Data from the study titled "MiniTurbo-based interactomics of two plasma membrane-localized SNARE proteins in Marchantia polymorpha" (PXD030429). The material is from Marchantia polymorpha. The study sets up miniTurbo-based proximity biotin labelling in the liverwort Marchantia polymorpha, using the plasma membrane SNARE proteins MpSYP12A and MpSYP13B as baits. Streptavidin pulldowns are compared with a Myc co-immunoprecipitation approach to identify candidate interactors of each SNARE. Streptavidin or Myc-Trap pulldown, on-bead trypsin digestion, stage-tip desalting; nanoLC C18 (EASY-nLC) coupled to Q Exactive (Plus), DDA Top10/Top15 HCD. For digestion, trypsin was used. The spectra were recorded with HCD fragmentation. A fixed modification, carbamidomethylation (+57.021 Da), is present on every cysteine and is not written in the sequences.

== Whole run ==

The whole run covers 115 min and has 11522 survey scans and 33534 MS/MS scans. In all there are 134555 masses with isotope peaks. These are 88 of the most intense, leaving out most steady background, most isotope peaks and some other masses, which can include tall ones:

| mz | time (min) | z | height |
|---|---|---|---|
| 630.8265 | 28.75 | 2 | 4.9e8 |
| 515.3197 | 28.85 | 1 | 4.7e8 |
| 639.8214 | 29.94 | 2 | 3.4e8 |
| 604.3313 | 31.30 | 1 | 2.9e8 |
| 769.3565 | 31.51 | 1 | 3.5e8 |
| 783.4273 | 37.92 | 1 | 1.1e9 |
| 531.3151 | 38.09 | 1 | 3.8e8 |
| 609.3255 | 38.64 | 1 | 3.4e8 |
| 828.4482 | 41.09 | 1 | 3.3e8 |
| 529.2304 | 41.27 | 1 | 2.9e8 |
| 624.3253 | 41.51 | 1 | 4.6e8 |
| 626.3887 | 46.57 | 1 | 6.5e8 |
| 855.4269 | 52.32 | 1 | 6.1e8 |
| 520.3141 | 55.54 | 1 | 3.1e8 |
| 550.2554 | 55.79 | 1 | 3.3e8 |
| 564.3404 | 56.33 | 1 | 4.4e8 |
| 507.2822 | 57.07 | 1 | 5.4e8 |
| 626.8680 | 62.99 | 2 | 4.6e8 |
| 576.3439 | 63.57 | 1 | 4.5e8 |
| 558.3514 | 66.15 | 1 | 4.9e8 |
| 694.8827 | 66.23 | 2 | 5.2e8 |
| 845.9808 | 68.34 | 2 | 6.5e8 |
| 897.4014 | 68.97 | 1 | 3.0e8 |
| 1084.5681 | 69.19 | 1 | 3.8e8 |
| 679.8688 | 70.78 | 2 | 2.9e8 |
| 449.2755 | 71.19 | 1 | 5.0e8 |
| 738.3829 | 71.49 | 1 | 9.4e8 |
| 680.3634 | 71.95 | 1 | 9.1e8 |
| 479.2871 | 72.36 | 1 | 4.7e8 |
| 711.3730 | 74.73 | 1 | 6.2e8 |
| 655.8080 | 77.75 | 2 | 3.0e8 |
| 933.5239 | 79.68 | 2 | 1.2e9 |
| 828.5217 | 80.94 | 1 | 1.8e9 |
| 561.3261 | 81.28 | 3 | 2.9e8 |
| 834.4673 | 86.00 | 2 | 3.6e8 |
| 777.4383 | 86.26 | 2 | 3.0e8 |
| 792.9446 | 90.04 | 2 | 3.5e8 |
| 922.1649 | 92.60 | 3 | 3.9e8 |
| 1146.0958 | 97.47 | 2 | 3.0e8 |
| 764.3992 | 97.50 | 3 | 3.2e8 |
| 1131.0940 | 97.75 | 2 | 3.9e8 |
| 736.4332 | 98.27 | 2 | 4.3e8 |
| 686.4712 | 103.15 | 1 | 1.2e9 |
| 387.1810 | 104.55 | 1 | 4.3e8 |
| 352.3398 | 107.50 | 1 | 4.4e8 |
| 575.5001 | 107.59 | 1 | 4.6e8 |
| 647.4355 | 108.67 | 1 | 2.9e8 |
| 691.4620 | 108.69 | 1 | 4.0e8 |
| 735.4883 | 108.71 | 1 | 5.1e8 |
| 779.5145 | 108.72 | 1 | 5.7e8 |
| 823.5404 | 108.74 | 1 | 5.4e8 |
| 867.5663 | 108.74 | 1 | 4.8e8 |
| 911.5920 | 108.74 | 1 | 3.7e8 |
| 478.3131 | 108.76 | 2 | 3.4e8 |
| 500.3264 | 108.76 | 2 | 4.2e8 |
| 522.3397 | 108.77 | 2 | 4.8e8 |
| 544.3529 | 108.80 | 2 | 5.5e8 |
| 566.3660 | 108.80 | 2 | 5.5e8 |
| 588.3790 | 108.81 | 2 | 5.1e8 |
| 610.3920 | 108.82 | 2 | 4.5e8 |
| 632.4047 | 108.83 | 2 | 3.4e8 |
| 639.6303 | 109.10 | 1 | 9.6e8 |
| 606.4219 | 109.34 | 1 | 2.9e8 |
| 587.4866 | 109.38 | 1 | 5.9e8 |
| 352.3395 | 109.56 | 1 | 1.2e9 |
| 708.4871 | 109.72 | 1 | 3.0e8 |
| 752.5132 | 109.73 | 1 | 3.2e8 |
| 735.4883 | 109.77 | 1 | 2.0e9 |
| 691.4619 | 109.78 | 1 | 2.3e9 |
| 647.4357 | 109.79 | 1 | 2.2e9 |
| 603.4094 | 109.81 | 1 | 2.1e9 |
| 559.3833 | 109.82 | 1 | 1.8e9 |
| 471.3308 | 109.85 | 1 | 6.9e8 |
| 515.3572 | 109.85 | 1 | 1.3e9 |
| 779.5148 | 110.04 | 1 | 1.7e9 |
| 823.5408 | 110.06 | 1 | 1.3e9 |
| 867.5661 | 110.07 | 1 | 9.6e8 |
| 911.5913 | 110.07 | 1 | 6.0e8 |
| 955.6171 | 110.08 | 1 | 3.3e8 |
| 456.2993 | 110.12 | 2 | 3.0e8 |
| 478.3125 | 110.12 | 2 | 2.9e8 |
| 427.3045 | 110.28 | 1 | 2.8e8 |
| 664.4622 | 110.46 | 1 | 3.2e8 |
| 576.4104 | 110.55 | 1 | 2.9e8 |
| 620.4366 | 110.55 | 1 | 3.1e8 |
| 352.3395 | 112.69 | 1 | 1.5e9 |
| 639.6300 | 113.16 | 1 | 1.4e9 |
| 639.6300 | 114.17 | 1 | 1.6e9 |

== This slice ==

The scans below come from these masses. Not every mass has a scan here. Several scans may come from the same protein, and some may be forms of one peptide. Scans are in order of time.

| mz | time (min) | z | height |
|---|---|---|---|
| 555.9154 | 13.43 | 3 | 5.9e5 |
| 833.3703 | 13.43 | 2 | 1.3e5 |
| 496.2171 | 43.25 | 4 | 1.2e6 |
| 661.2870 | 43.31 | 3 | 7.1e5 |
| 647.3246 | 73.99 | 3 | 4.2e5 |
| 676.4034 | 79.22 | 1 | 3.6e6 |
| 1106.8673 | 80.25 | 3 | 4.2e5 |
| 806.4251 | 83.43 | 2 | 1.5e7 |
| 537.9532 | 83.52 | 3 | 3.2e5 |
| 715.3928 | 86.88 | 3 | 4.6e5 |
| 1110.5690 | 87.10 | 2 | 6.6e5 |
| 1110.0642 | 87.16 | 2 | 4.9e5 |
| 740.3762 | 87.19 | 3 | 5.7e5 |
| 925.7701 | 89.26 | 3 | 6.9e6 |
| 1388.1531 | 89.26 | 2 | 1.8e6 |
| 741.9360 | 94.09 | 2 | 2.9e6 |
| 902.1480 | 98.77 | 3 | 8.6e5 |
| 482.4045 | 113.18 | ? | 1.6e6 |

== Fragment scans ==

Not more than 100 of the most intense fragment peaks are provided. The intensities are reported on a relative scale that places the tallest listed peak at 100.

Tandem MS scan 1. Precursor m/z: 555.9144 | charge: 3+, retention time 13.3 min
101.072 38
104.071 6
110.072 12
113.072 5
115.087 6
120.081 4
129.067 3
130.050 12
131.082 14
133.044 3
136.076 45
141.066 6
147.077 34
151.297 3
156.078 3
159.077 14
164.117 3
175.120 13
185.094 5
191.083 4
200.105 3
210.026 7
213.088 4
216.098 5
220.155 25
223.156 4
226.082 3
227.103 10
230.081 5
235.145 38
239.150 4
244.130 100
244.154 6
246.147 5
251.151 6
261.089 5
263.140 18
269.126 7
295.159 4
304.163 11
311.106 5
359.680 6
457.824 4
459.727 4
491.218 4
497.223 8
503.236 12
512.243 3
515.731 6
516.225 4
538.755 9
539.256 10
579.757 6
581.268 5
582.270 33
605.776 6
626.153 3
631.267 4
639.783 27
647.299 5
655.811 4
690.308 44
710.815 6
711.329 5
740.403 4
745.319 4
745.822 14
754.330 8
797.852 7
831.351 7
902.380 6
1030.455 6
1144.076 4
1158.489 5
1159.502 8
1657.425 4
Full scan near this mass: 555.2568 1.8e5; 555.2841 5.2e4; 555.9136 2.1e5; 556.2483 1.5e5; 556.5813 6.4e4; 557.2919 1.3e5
Fragment ions: 175.12 y1; 304.16 y2; 295.16 y4(2+); 359.68 y5(2+); 503.24 y8(2+); 538.76 y9(2+); 582.27 y10(2+); 639.78 y11(2+); 690.31 y12(2+); 754.33 y13(2+); 797.85 y14(2+); 159.08 b2; 631.27 y11-NH3(2+); 745.82 y13-NH3(2+); 141.07 b2-H2O; 269.13 b3-H2O; 131.08 a2; 101.07 imm Q; 539.26 y9(2+) isotope
Sequence: ASQTDSASAEEREER
Match confidence: 99%

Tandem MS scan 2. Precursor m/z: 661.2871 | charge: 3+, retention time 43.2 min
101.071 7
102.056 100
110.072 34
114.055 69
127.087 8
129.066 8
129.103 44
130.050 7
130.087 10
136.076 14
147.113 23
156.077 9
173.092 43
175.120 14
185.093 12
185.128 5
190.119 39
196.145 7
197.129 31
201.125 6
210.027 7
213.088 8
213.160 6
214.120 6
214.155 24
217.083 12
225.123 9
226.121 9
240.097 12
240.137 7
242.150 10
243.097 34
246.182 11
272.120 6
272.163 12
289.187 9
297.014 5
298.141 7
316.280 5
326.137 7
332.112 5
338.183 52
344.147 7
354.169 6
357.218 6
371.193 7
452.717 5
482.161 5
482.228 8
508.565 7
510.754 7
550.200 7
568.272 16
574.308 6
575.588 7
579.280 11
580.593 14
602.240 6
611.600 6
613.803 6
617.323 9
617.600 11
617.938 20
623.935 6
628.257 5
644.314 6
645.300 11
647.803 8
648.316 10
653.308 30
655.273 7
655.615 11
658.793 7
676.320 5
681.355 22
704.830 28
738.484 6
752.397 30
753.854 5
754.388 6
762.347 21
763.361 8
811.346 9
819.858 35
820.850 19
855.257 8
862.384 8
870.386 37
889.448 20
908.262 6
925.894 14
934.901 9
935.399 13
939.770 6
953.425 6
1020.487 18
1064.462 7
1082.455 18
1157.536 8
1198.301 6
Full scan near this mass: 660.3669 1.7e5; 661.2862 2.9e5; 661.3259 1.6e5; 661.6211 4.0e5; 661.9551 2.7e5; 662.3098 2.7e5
Fragment ions: 175.12 y1; 338.18 y2; 568.27 y4; 681.36 y5; 752.40 y6; 889.45 y7; 1020.49 y8; 510.75 y8(2+); 1157.54 y9; 579.28 y9(2+); 647.80 y10(2+); 676.32 y11(2+); 704.83 y12(2+); 762.35 y13(2+); 819.86 y14(2+); 870.39 y15(2+); 580.59 y15(3+); 934.90 y16(2+); 114.06 b1; 243.10 b2; 344.15 b3; 811.35 y14-NH3(2+); 925.89 y16-H2O(2+); 326.14 b3-H2O; 655.27 precursor-H2O(3+); 655.62 precursor-NH3(3+); 102.06 imm E; 110.07 imm H; 136.08 imm Y; 935.40 y16(2+) isotope
Sequence: (+42.01)-AETDDGGHHMHALTEYR
Match confidence: 99%

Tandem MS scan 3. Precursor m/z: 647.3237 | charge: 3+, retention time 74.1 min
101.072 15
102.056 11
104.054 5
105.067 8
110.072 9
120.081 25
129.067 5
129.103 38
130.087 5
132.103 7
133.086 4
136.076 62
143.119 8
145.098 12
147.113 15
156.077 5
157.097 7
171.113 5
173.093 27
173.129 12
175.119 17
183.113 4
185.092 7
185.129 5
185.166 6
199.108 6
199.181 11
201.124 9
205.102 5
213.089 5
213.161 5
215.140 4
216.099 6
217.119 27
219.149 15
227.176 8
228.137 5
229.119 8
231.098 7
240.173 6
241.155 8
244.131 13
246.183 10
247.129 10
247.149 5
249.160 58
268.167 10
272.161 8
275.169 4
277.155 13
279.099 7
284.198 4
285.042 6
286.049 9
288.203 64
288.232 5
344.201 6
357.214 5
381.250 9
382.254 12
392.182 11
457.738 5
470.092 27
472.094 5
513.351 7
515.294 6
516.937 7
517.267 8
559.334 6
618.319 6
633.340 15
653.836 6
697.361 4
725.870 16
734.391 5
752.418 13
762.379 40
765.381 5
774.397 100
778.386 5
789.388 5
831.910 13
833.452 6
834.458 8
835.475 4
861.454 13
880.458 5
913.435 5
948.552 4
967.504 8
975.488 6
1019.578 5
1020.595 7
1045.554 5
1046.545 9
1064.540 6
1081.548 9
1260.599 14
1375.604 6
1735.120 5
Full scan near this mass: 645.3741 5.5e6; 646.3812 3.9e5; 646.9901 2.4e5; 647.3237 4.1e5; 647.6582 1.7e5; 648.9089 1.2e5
Fragment ions: 175.12 y1; 288.20 y2; 559.33 y4; 789.39 y6; 697.36 y12(2+); 725.87 y13(2+); 774.40 y14(2+); 831.91 y15(2+); 913.44 y16(2+); 277.16 b2; 392.18 b3; 249.16 a2; 216.10 int(SGA); 136.08 imm Y
Sequence: LYDPGSGALYIDDRDLR picked at isotope +1
Match confidence: 99%

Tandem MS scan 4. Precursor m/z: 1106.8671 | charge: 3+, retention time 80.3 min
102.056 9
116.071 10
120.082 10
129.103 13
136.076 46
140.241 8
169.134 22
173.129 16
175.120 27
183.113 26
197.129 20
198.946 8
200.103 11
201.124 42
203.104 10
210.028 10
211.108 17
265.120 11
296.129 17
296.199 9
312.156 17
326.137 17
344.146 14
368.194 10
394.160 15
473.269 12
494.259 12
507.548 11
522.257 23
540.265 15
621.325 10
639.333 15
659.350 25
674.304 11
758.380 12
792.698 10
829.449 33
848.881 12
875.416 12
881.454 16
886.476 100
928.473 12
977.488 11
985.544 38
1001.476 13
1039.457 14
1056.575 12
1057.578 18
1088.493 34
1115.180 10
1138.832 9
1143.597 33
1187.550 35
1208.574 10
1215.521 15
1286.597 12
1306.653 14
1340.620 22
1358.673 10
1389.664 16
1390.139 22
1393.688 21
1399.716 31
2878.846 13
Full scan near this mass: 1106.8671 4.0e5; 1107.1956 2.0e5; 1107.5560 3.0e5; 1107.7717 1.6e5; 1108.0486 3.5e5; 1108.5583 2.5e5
Fragment ions: 175.12 y1; 659.35 y5; 829.45 y7; 886.48 y8; 985.54 y9; 1056.58 y10; 1143.60 y11; 1306.65 y12; 1393.69 y13; 881.45 y17(2+); 1340.62 y24(2+); 1390.14 y25(2+); 344.15 b3; 540.27 b5; 639.33 b6; 1088.49 b19(2+); 211.11 b2-H2O; 326.14 b3-H2O; 522.26 b5-H2O; 621.33 b6-H2O; 102.06 a1; 201.12 a2; 169.13 int(PV-CO); 197.13 int(PV); 296.20 int(PVV); 312.16 int(VDP); 136.08 imm Y
Sequence: EVDPVVYNM(+15.99)LHEDPGN(+0.98)VSYSAVGGLNEQIR
Match confidence: 50%
Not ruled out: EVDPVVYNM(+15.99)LHEDPGNVSYSAVGGLNEQIR picked at isotope +1 (prob. 30%); EVDPVVYN(+0.98)M(+15.99)LHEDPGNVSYSAVGGLNEQIR (prob. 5%)

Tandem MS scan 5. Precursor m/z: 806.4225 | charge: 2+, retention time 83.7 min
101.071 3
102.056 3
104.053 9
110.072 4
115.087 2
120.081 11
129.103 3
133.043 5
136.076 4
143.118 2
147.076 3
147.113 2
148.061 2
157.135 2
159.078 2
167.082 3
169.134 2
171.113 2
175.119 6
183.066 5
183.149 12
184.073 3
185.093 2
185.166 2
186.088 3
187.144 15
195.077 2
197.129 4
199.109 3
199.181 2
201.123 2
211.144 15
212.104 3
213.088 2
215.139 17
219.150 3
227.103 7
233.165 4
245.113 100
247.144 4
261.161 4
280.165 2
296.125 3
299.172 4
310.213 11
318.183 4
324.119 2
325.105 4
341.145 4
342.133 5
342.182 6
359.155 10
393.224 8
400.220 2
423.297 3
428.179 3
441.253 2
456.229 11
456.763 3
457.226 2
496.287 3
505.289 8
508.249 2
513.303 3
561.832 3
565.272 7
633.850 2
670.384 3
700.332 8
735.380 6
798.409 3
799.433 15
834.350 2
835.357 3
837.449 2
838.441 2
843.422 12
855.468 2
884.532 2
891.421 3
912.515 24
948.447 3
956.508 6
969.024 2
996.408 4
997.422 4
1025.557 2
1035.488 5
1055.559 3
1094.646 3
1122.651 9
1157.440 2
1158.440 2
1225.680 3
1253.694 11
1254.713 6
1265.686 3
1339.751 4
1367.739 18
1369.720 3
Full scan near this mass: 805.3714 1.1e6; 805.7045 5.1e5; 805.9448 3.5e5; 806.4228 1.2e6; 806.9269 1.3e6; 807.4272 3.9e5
Fragment ions: 148.06 y1; 245.11 y2; 359.16 y3; 700.33 y6; 1055.56 y9; 670.38 b6; 799.43 b7; 400.22 b7(2+); 912.52 b8; 456.76 b8(2+); 505.29 b9(2+); 1122.65 b10; 561.83 b10(2+); 1253.69 b11; 1367.74 b12; 227.10 y2-H2O; 341.15 y3-H2O; 342.13 y3-NH3; 496.29 b9-H2O(2+); 157.14 a2; 1339.75 a12; 183.15 int(LP-CO); 201.12 int(SI); 211.14 int(LP); 212.10 int(NP); 342.18 int(PLM); 456.23 int(PLMN); 102.06 imm E; 104.05 imm M
Sequence: ALRESIELPLMNPE
Match confidence: 99%

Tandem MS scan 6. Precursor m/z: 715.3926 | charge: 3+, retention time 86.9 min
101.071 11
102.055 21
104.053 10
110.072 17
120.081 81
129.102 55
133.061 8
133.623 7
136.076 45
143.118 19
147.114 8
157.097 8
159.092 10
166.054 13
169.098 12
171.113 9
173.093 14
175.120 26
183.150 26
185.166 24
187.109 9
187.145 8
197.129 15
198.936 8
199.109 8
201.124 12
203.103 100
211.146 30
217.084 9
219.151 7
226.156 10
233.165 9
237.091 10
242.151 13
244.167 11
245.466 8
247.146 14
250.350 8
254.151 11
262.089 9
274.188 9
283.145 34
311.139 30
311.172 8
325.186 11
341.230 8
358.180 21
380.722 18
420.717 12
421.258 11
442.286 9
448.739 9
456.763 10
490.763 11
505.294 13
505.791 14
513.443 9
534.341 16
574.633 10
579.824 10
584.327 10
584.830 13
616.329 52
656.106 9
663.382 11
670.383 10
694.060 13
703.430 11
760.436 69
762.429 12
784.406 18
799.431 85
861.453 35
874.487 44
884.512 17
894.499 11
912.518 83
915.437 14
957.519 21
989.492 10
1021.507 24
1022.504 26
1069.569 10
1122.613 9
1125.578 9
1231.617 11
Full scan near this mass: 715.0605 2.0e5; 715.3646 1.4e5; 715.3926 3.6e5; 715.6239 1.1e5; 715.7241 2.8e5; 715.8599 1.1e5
Fragment ions: 175.12 y1; 274.19 y2; 421.26 y3; 534.34 y4; 663.38 y5; 760.44 y6; 380.72 y6(2+); 874.49 y7; 1021.51 y8; 616.33 y10(2+); 341.23 b3; 670.38 b6; 799.43 b7; 912.52 b8; 456.76 b8(2+); 505.29 b9(2+); 957.52 y8-CH4SO; 584.33 y10-CH4SO(2+); 894.50 b8-H2O; 358.18 int(PLM(+15.99)); 102.06 imm E; 104.05 imm M; 120.08 imm F; 505.79 b9(2+) isotope; 584.83 y10-CH4SO(2+) isotope; 1022.50 y8 isotope
Sequence: ALRESIELPLM(+15.99)NPELFVR picked at isotope +1
Match confidence: 99%

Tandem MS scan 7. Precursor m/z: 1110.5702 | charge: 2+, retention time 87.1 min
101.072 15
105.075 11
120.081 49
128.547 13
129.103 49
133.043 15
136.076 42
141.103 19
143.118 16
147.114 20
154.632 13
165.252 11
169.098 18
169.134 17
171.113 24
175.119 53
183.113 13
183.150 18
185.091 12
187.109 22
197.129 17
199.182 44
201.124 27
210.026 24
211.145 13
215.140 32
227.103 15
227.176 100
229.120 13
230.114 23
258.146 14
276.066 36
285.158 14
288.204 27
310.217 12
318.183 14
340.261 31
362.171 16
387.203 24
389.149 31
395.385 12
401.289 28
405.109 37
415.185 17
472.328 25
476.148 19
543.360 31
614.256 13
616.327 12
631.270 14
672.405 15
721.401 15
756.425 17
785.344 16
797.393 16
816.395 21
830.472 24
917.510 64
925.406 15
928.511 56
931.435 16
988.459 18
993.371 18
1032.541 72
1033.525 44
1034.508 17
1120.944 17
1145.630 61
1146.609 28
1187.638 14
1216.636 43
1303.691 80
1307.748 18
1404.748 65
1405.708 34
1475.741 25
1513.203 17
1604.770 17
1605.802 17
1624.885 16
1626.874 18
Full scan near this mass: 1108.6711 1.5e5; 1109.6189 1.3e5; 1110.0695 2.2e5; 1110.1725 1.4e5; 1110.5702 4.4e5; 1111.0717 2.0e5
Fragment ions: 175.12 y1; 288.20 y2; 401.29 y3; 472.33 y4; 543.36 y5; 672.41 y6; 830.47 y8; 917.51 y9; 1032.54 y10; 1145.63 y11; 1216.64 y12; 1303.69 y13; 1404.75 y14; 227.18 b2; 340.26 b3; 756.43 y7-NH3; 931.44 y18-H2O(2+); 988.46 y19-NH3(2+); 797.39 b7-H2O; 199.18 a2; 201.12 int(LD-CO); 229.12 int(LD); 276.07 int(CD); 389.15 int(ICD); 405.11 int(CDE); 476.15 int(CDEA); 133.04 imm C(cam)
Sequence: LLICDEATSALDSGTEAAILR picked at isotope +1
Match confidence: 99%

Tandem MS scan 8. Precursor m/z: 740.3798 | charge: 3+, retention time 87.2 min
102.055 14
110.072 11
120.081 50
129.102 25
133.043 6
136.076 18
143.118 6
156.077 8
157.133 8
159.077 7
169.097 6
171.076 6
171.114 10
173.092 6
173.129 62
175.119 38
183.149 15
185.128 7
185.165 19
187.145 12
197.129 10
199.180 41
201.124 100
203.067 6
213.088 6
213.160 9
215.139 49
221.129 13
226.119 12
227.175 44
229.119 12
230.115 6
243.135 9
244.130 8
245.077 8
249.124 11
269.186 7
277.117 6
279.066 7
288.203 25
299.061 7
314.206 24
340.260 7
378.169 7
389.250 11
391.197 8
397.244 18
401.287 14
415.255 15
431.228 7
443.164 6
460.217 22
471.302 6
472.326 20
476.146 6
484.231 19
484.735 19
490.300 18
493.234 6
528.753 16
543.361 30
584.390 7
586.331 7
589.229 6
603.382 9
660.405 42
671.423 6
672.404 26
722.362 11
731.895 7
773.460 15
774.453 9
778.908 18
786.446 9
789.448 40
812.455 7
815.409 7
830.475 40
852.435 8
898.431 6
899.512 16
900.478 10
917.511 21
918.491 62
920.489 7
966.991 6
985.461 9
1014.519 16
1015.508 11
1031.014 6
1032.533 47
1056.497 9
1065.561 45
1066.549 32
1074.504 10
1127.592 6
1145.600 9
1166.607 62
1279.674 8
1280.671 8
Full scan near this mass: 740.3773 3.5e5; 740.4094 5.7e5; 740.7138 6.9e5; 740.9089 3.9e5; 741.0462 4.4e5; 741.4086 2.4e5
Fragment ions: 175.12 y1; 288.20 y2; 401.29 y3; 472.33 y4; 543.36 y5; 672.40 y6; 773.46 y7; 830.48 y8; 917.51 y9; 1032.53 y10; 227.18 b2; 340.26 b3; 900.48 y9-NH3; 1014.52 y10-H2O; 1015.51 y10-NH3; 898.43 b8-H2O; 985.46 b9-H2O; 1056.50 b10-H2O; 199.18 a2; 476.15 int(CDEA); 102.06 imm E; 133.04 imm C(cam)
Sequence: LLICDEATSALDSGTEAAILR
Match confidence: 99%
Apparently also in the isolation window: SLITFEEGLTTLR (2+, m/z 740.41): 201.12 b2; 314.21 b3; 389.25 y3; 415.26 b4; 490.30 y4; 603.38 y5; 660.41 y6; 789.45 y7; 918.49 y8; 1065.56 y9; 1166.61 y10

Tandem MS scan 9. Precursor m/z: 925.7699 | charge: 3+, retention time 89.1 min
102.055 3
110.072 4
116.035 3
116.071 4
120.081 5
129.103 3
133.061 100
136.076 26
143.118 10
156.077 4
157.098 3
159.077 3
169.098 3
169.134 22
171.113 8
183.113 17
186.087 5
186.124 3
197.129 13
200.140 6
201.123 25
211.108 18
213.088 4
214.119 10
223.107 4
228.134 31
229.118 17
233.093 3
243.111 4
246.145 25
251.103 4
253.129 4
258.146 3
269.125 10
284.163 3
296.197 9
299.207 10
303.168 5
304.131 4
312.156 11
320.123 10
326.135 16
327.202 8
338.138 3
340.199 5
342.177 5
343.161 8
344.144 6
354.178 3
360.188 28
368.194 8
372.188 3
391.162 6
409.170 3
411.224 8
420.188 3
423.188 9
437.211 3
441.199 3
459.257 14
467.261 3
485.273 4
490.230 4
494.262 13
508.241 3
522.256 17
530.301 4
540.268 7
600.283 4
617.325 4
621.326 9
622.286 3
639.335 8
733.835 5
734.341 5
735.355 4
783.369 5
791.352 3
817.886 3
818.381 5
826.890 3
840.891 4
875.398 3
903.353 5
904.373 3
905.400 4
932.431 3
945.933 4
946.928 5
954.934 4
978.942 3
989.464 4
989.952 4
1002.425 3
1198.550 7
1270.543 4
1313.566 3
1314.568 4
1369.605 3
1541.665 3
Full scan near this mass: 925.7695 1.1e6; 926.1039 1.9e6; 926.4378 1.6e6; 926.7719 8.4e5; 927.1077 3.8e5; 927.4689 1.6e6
Fragment ions: 133.06 y1; 246.15 y2; 303.17 y3; 360.19 y4; 459.26 y5; 530.30 y6; 617.33 y7; 229.12 b2; 344.14 b3; 441.20 b4; 540.27 b5; 639.34 b6; 905.40 b16(2+); 954.93 b17(2+); 116.04 y1-NH3; 228.13 y2-H2O; 342.18 y4-H2O; 343.16 y4-NH3; 978.94 y19-NH3(2+); 211.11 b2-H2O; 326.14 b3-H2O; 423.19 b4-H2O; 522.26 b5-H2O; 621.33 b6-H2O; 945.93 b17-H2O(2+); 989.46 b18-H2O(2+); 989.95 b18-NH3(2+); 102.06 a1; 201.12 a2; 129.10 int(VG-CO); 143.12 int(AV-CO); 157.10 int(VG); 159.08 int(SA); 169.13 int(PV-CO); 171.11 int(AV); 186.12 int(NV-CO); 197.13 int(PV); 213.09 int(DP); 214.12 int(NV); 223.11 int(SY-CO); 233.09 int(SY-H2O); 251.10 int(SY); 258.15 int(SAV); 269.13 int(PGN); 296.20 int(PVV); 312.16 int(VDP); 320.12 int(SYS-H2O); 327.20 int(VGGL); 338.14 int(SYS); 368.19 int(PGNV); 409.17 int(SYSA); 411.22 int(VDPV); 110.07 imm H; 136.08 imm Y
Sequence: EVDPVVYNMLHEDPGNVSYSAVGGLN
Match confidence: 99%

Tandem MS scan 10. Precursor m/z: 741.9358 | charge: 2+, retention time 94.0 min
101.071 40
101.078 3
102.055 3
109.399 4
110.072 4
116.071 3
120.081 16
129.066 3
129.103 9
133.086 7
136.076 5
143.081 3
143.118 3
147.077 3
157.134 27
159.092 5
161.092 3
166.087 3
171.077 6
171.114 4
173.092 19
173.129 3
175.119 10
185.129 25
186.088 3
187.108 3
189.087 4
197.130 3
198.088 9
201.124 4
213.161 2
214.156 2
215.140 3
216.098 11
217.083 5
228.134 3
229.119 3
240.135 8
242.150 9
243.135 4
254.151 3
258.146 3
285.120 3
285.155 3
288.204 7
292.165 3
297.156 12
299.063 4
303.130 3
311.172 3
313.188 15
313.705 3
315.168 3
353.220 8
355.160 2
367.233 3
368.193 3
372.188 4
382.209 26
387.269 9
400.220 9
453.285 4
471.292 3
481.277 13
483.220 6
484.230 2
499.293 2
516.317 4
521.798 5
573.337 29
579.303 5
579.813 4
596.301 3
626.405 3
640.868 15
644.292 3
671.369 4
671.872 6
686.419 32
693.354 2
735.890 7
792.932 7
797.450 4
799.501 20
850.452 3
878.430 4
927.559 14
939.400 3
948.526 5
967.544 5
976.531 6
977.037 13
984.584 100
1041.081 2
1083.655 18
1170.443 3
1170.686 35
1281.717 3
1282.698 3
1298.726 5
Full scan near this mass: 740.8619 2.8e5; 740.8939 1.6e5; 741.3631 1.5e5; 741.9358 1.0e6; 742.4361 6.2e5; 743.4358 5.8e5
Fragment ions: 175.12 y1; 288.20 y2; 387.27 y3; 516.32 y4; 573.34 y5; 686.42 y6; 799.50 y7; 927.56 y8; 984.58 y9; 1083.66 y10; 1170.69 y11; 1298.73 y12; 185.13 b2; 313.19 b3; 400.22 b4; 499.29 b5; 797.45 b8; 967.54 b10; 1281.72 y12-NH3; 640.87 y12-H2O(2+); 382.21 b4-H2O; 481.28 b5-H2O; 157.13 a2; 471.29 a5; 143.12 int(IG-CO); 171.11 int(IG); 186.09 int(GQ); 187.11 int(SV); 198.09 int(QS-H2O); 201.12 int(EV-CO); 213.16 int(VL); 214.16 int(LQ-CO); 216.10 int(QS); 229.12 int(EV); 242.15 int(LQ); 285.16 int(VGQ); 297.16 int(QSV-H2O); 315.17 int(QSV); 372.19 int(QSVG); 101.07 imm Q; 102.06 imm E
Sequence: ALQSVGQIIGEVLR
Match confidence: 99%

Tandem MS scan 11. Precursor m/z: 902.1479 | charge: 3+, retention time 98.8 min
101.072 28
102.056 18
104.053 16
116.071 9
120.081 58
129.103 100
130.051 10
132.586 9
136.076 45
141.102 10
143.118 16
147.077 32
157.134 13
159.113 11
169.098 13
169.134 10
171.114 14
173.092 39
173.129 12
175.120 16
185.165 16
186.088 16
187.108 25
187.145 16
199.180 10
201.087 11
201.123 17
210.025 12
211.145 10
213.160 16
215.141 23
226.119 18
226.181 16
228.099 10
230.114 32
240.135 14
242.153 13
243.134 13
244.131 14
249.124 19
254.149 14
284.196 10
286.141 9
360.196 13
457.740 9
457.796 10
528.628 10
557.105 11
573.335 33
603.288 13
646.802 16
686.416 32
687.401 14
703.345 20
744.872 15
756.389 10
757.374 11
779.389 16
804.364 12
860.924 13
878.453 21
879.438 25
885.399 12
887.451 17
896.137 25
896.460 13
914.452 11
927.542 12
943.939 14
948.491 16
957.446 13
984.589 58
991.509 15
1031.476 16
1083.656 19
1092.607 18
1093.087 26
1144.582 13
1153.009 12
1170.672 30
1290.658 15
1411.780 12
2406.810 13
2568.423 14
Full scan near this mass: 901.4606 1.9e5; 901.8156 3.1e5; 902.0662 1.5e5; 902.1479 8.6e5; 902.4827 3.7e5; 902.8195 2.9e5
Fragment ions: 175.12 y1; 573.34 y5; 686.42 y6; 984.59 y9; 1083.66 y10; 1170.67 y11; 1092.61 y20(2+); 646.80 b11(2+); 703.35 b12(2+); 603.29 b5-H2O; 102.06 a1; 249.12 a2; 896.14 precursor-NH3(3+); 226.12 int(SVG-H2O); 244.13 int(SVG); 284.20 int(IIG); 286.14 int(GEV); 101.07 imm Q; 120.08 imm F
Sequence: EFDKTEDDLKALQSVGQIIGEVLR picked at isotope +1
Match confidence: 90%

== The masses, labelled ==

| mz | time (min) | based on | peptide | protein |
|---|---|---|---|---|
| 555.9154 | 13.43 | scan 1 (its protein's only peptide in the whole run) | ASQTDSASAEEREER | Uncharacterized protein (A0A176VQL8) (rests on one peptide) |
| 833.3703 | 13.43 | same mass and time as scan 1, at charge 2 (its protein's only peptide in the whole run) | ASQTDSASAEEREER | Uncharacterized protein (A0A176VQL8) (rests on one peptide) |
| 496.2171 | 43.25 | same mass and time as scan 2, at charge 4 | (+42.01)-AETDDGGHHMHALTEYR | AAA+ ATPase domain-containing protein (A0A176VLC5) |
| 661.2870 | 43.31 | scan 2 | (+42.01)-AETDDGGHHMHALTEYR | AAA+ ATPase domain-containing protein (A0A176VLC5) |
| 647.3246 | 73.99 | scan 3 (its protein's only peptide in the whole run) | LYDPGSGALYIDDRDLR picked at isotope +1 | Uncharacterized protein (A0A176VKJ5) (rests on one peptide) |
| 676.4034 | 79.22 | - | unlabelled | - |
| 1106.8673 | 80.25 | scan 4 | EVDPVVYNM(+15.99)LHEDPGN(+0.98)VSYSAVGGLNEQIR (uncertain) | AAA+ ATPase domain-containing protein (A0A176VLC5) |
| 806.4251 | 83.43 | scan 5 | ALRESIELPLMNPE | AAA+ ATPase domain-containing protein (A0A176VLC5) |
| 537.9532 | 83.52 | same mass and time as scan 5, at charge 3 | ALRESIELPLMNPE | AAA+ ATPase domain-containing protein (A0A176VLC5) |
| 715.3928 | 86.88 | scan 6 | ALRESIELPLM(+15.99)NPELFVR picked at isotope +1 | AAA+ ATPase domain-containing protein (A0A176VLC5) |
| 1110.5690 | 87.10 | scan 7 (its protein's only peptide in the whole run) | LLICDEATSALDSGTEAAILR picked at isotope +1 | Uncharacterized protein (A0A176VKJ5) (rests on one peptide) |
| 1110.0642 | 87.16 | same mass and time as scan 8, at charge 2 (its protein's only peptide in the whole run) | LLICDEATSALDSGTEAAILR | Uncharacterized protein (A0A176VKJ5) (rests on one peptide) |
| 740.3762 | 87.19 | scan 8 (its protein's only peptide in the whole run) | LLICDEATSALDSGTEAAILR | Uncharacterized protein (A0A176VKJ5) (rests on one peptide) |
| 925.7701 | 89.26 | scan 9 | EVDPVVYNMLHEDPGNVSYSAVGGLN | AAA+ ATPase domain-containing protein (A0A176VLC5) |
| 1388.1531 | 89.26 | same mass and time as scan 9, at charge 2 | EVDPVVYNMLHEDPGNVSYSAVGGLN | AAA+ ATPase domain-containing protein (A0A176VLC5) |
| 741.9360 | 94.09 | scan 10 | ALQSVGQIIGEVLR | AAA+ ATPase domain-containing protein (A0A176VLC5) |
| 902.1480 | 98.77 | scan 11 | EFDKTEDDLKALQSVGQIIGEVLR picked at isotope +1 | AAA+ ATPase domain-containing protein (A0A176VLC5) |
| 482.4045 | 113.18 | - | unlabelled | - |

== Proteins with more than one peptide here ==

- Scans 2, 4, 5, 6, 9, 10 and 11: 7 peptides of AAA+ ATPase domain-containing protein (AXG93_2550s1050, A0A176VLC5). These scans cover residues 2-18, 93-116 and 168-215 of its 447 residues.
- Scans 3, 7 and 8: 2 peptides of Uncharacterized protein (AXG93_3256s1070, A0A176VKJ5). These scans cover residues 488-504 and 596-616 of its 702 residues.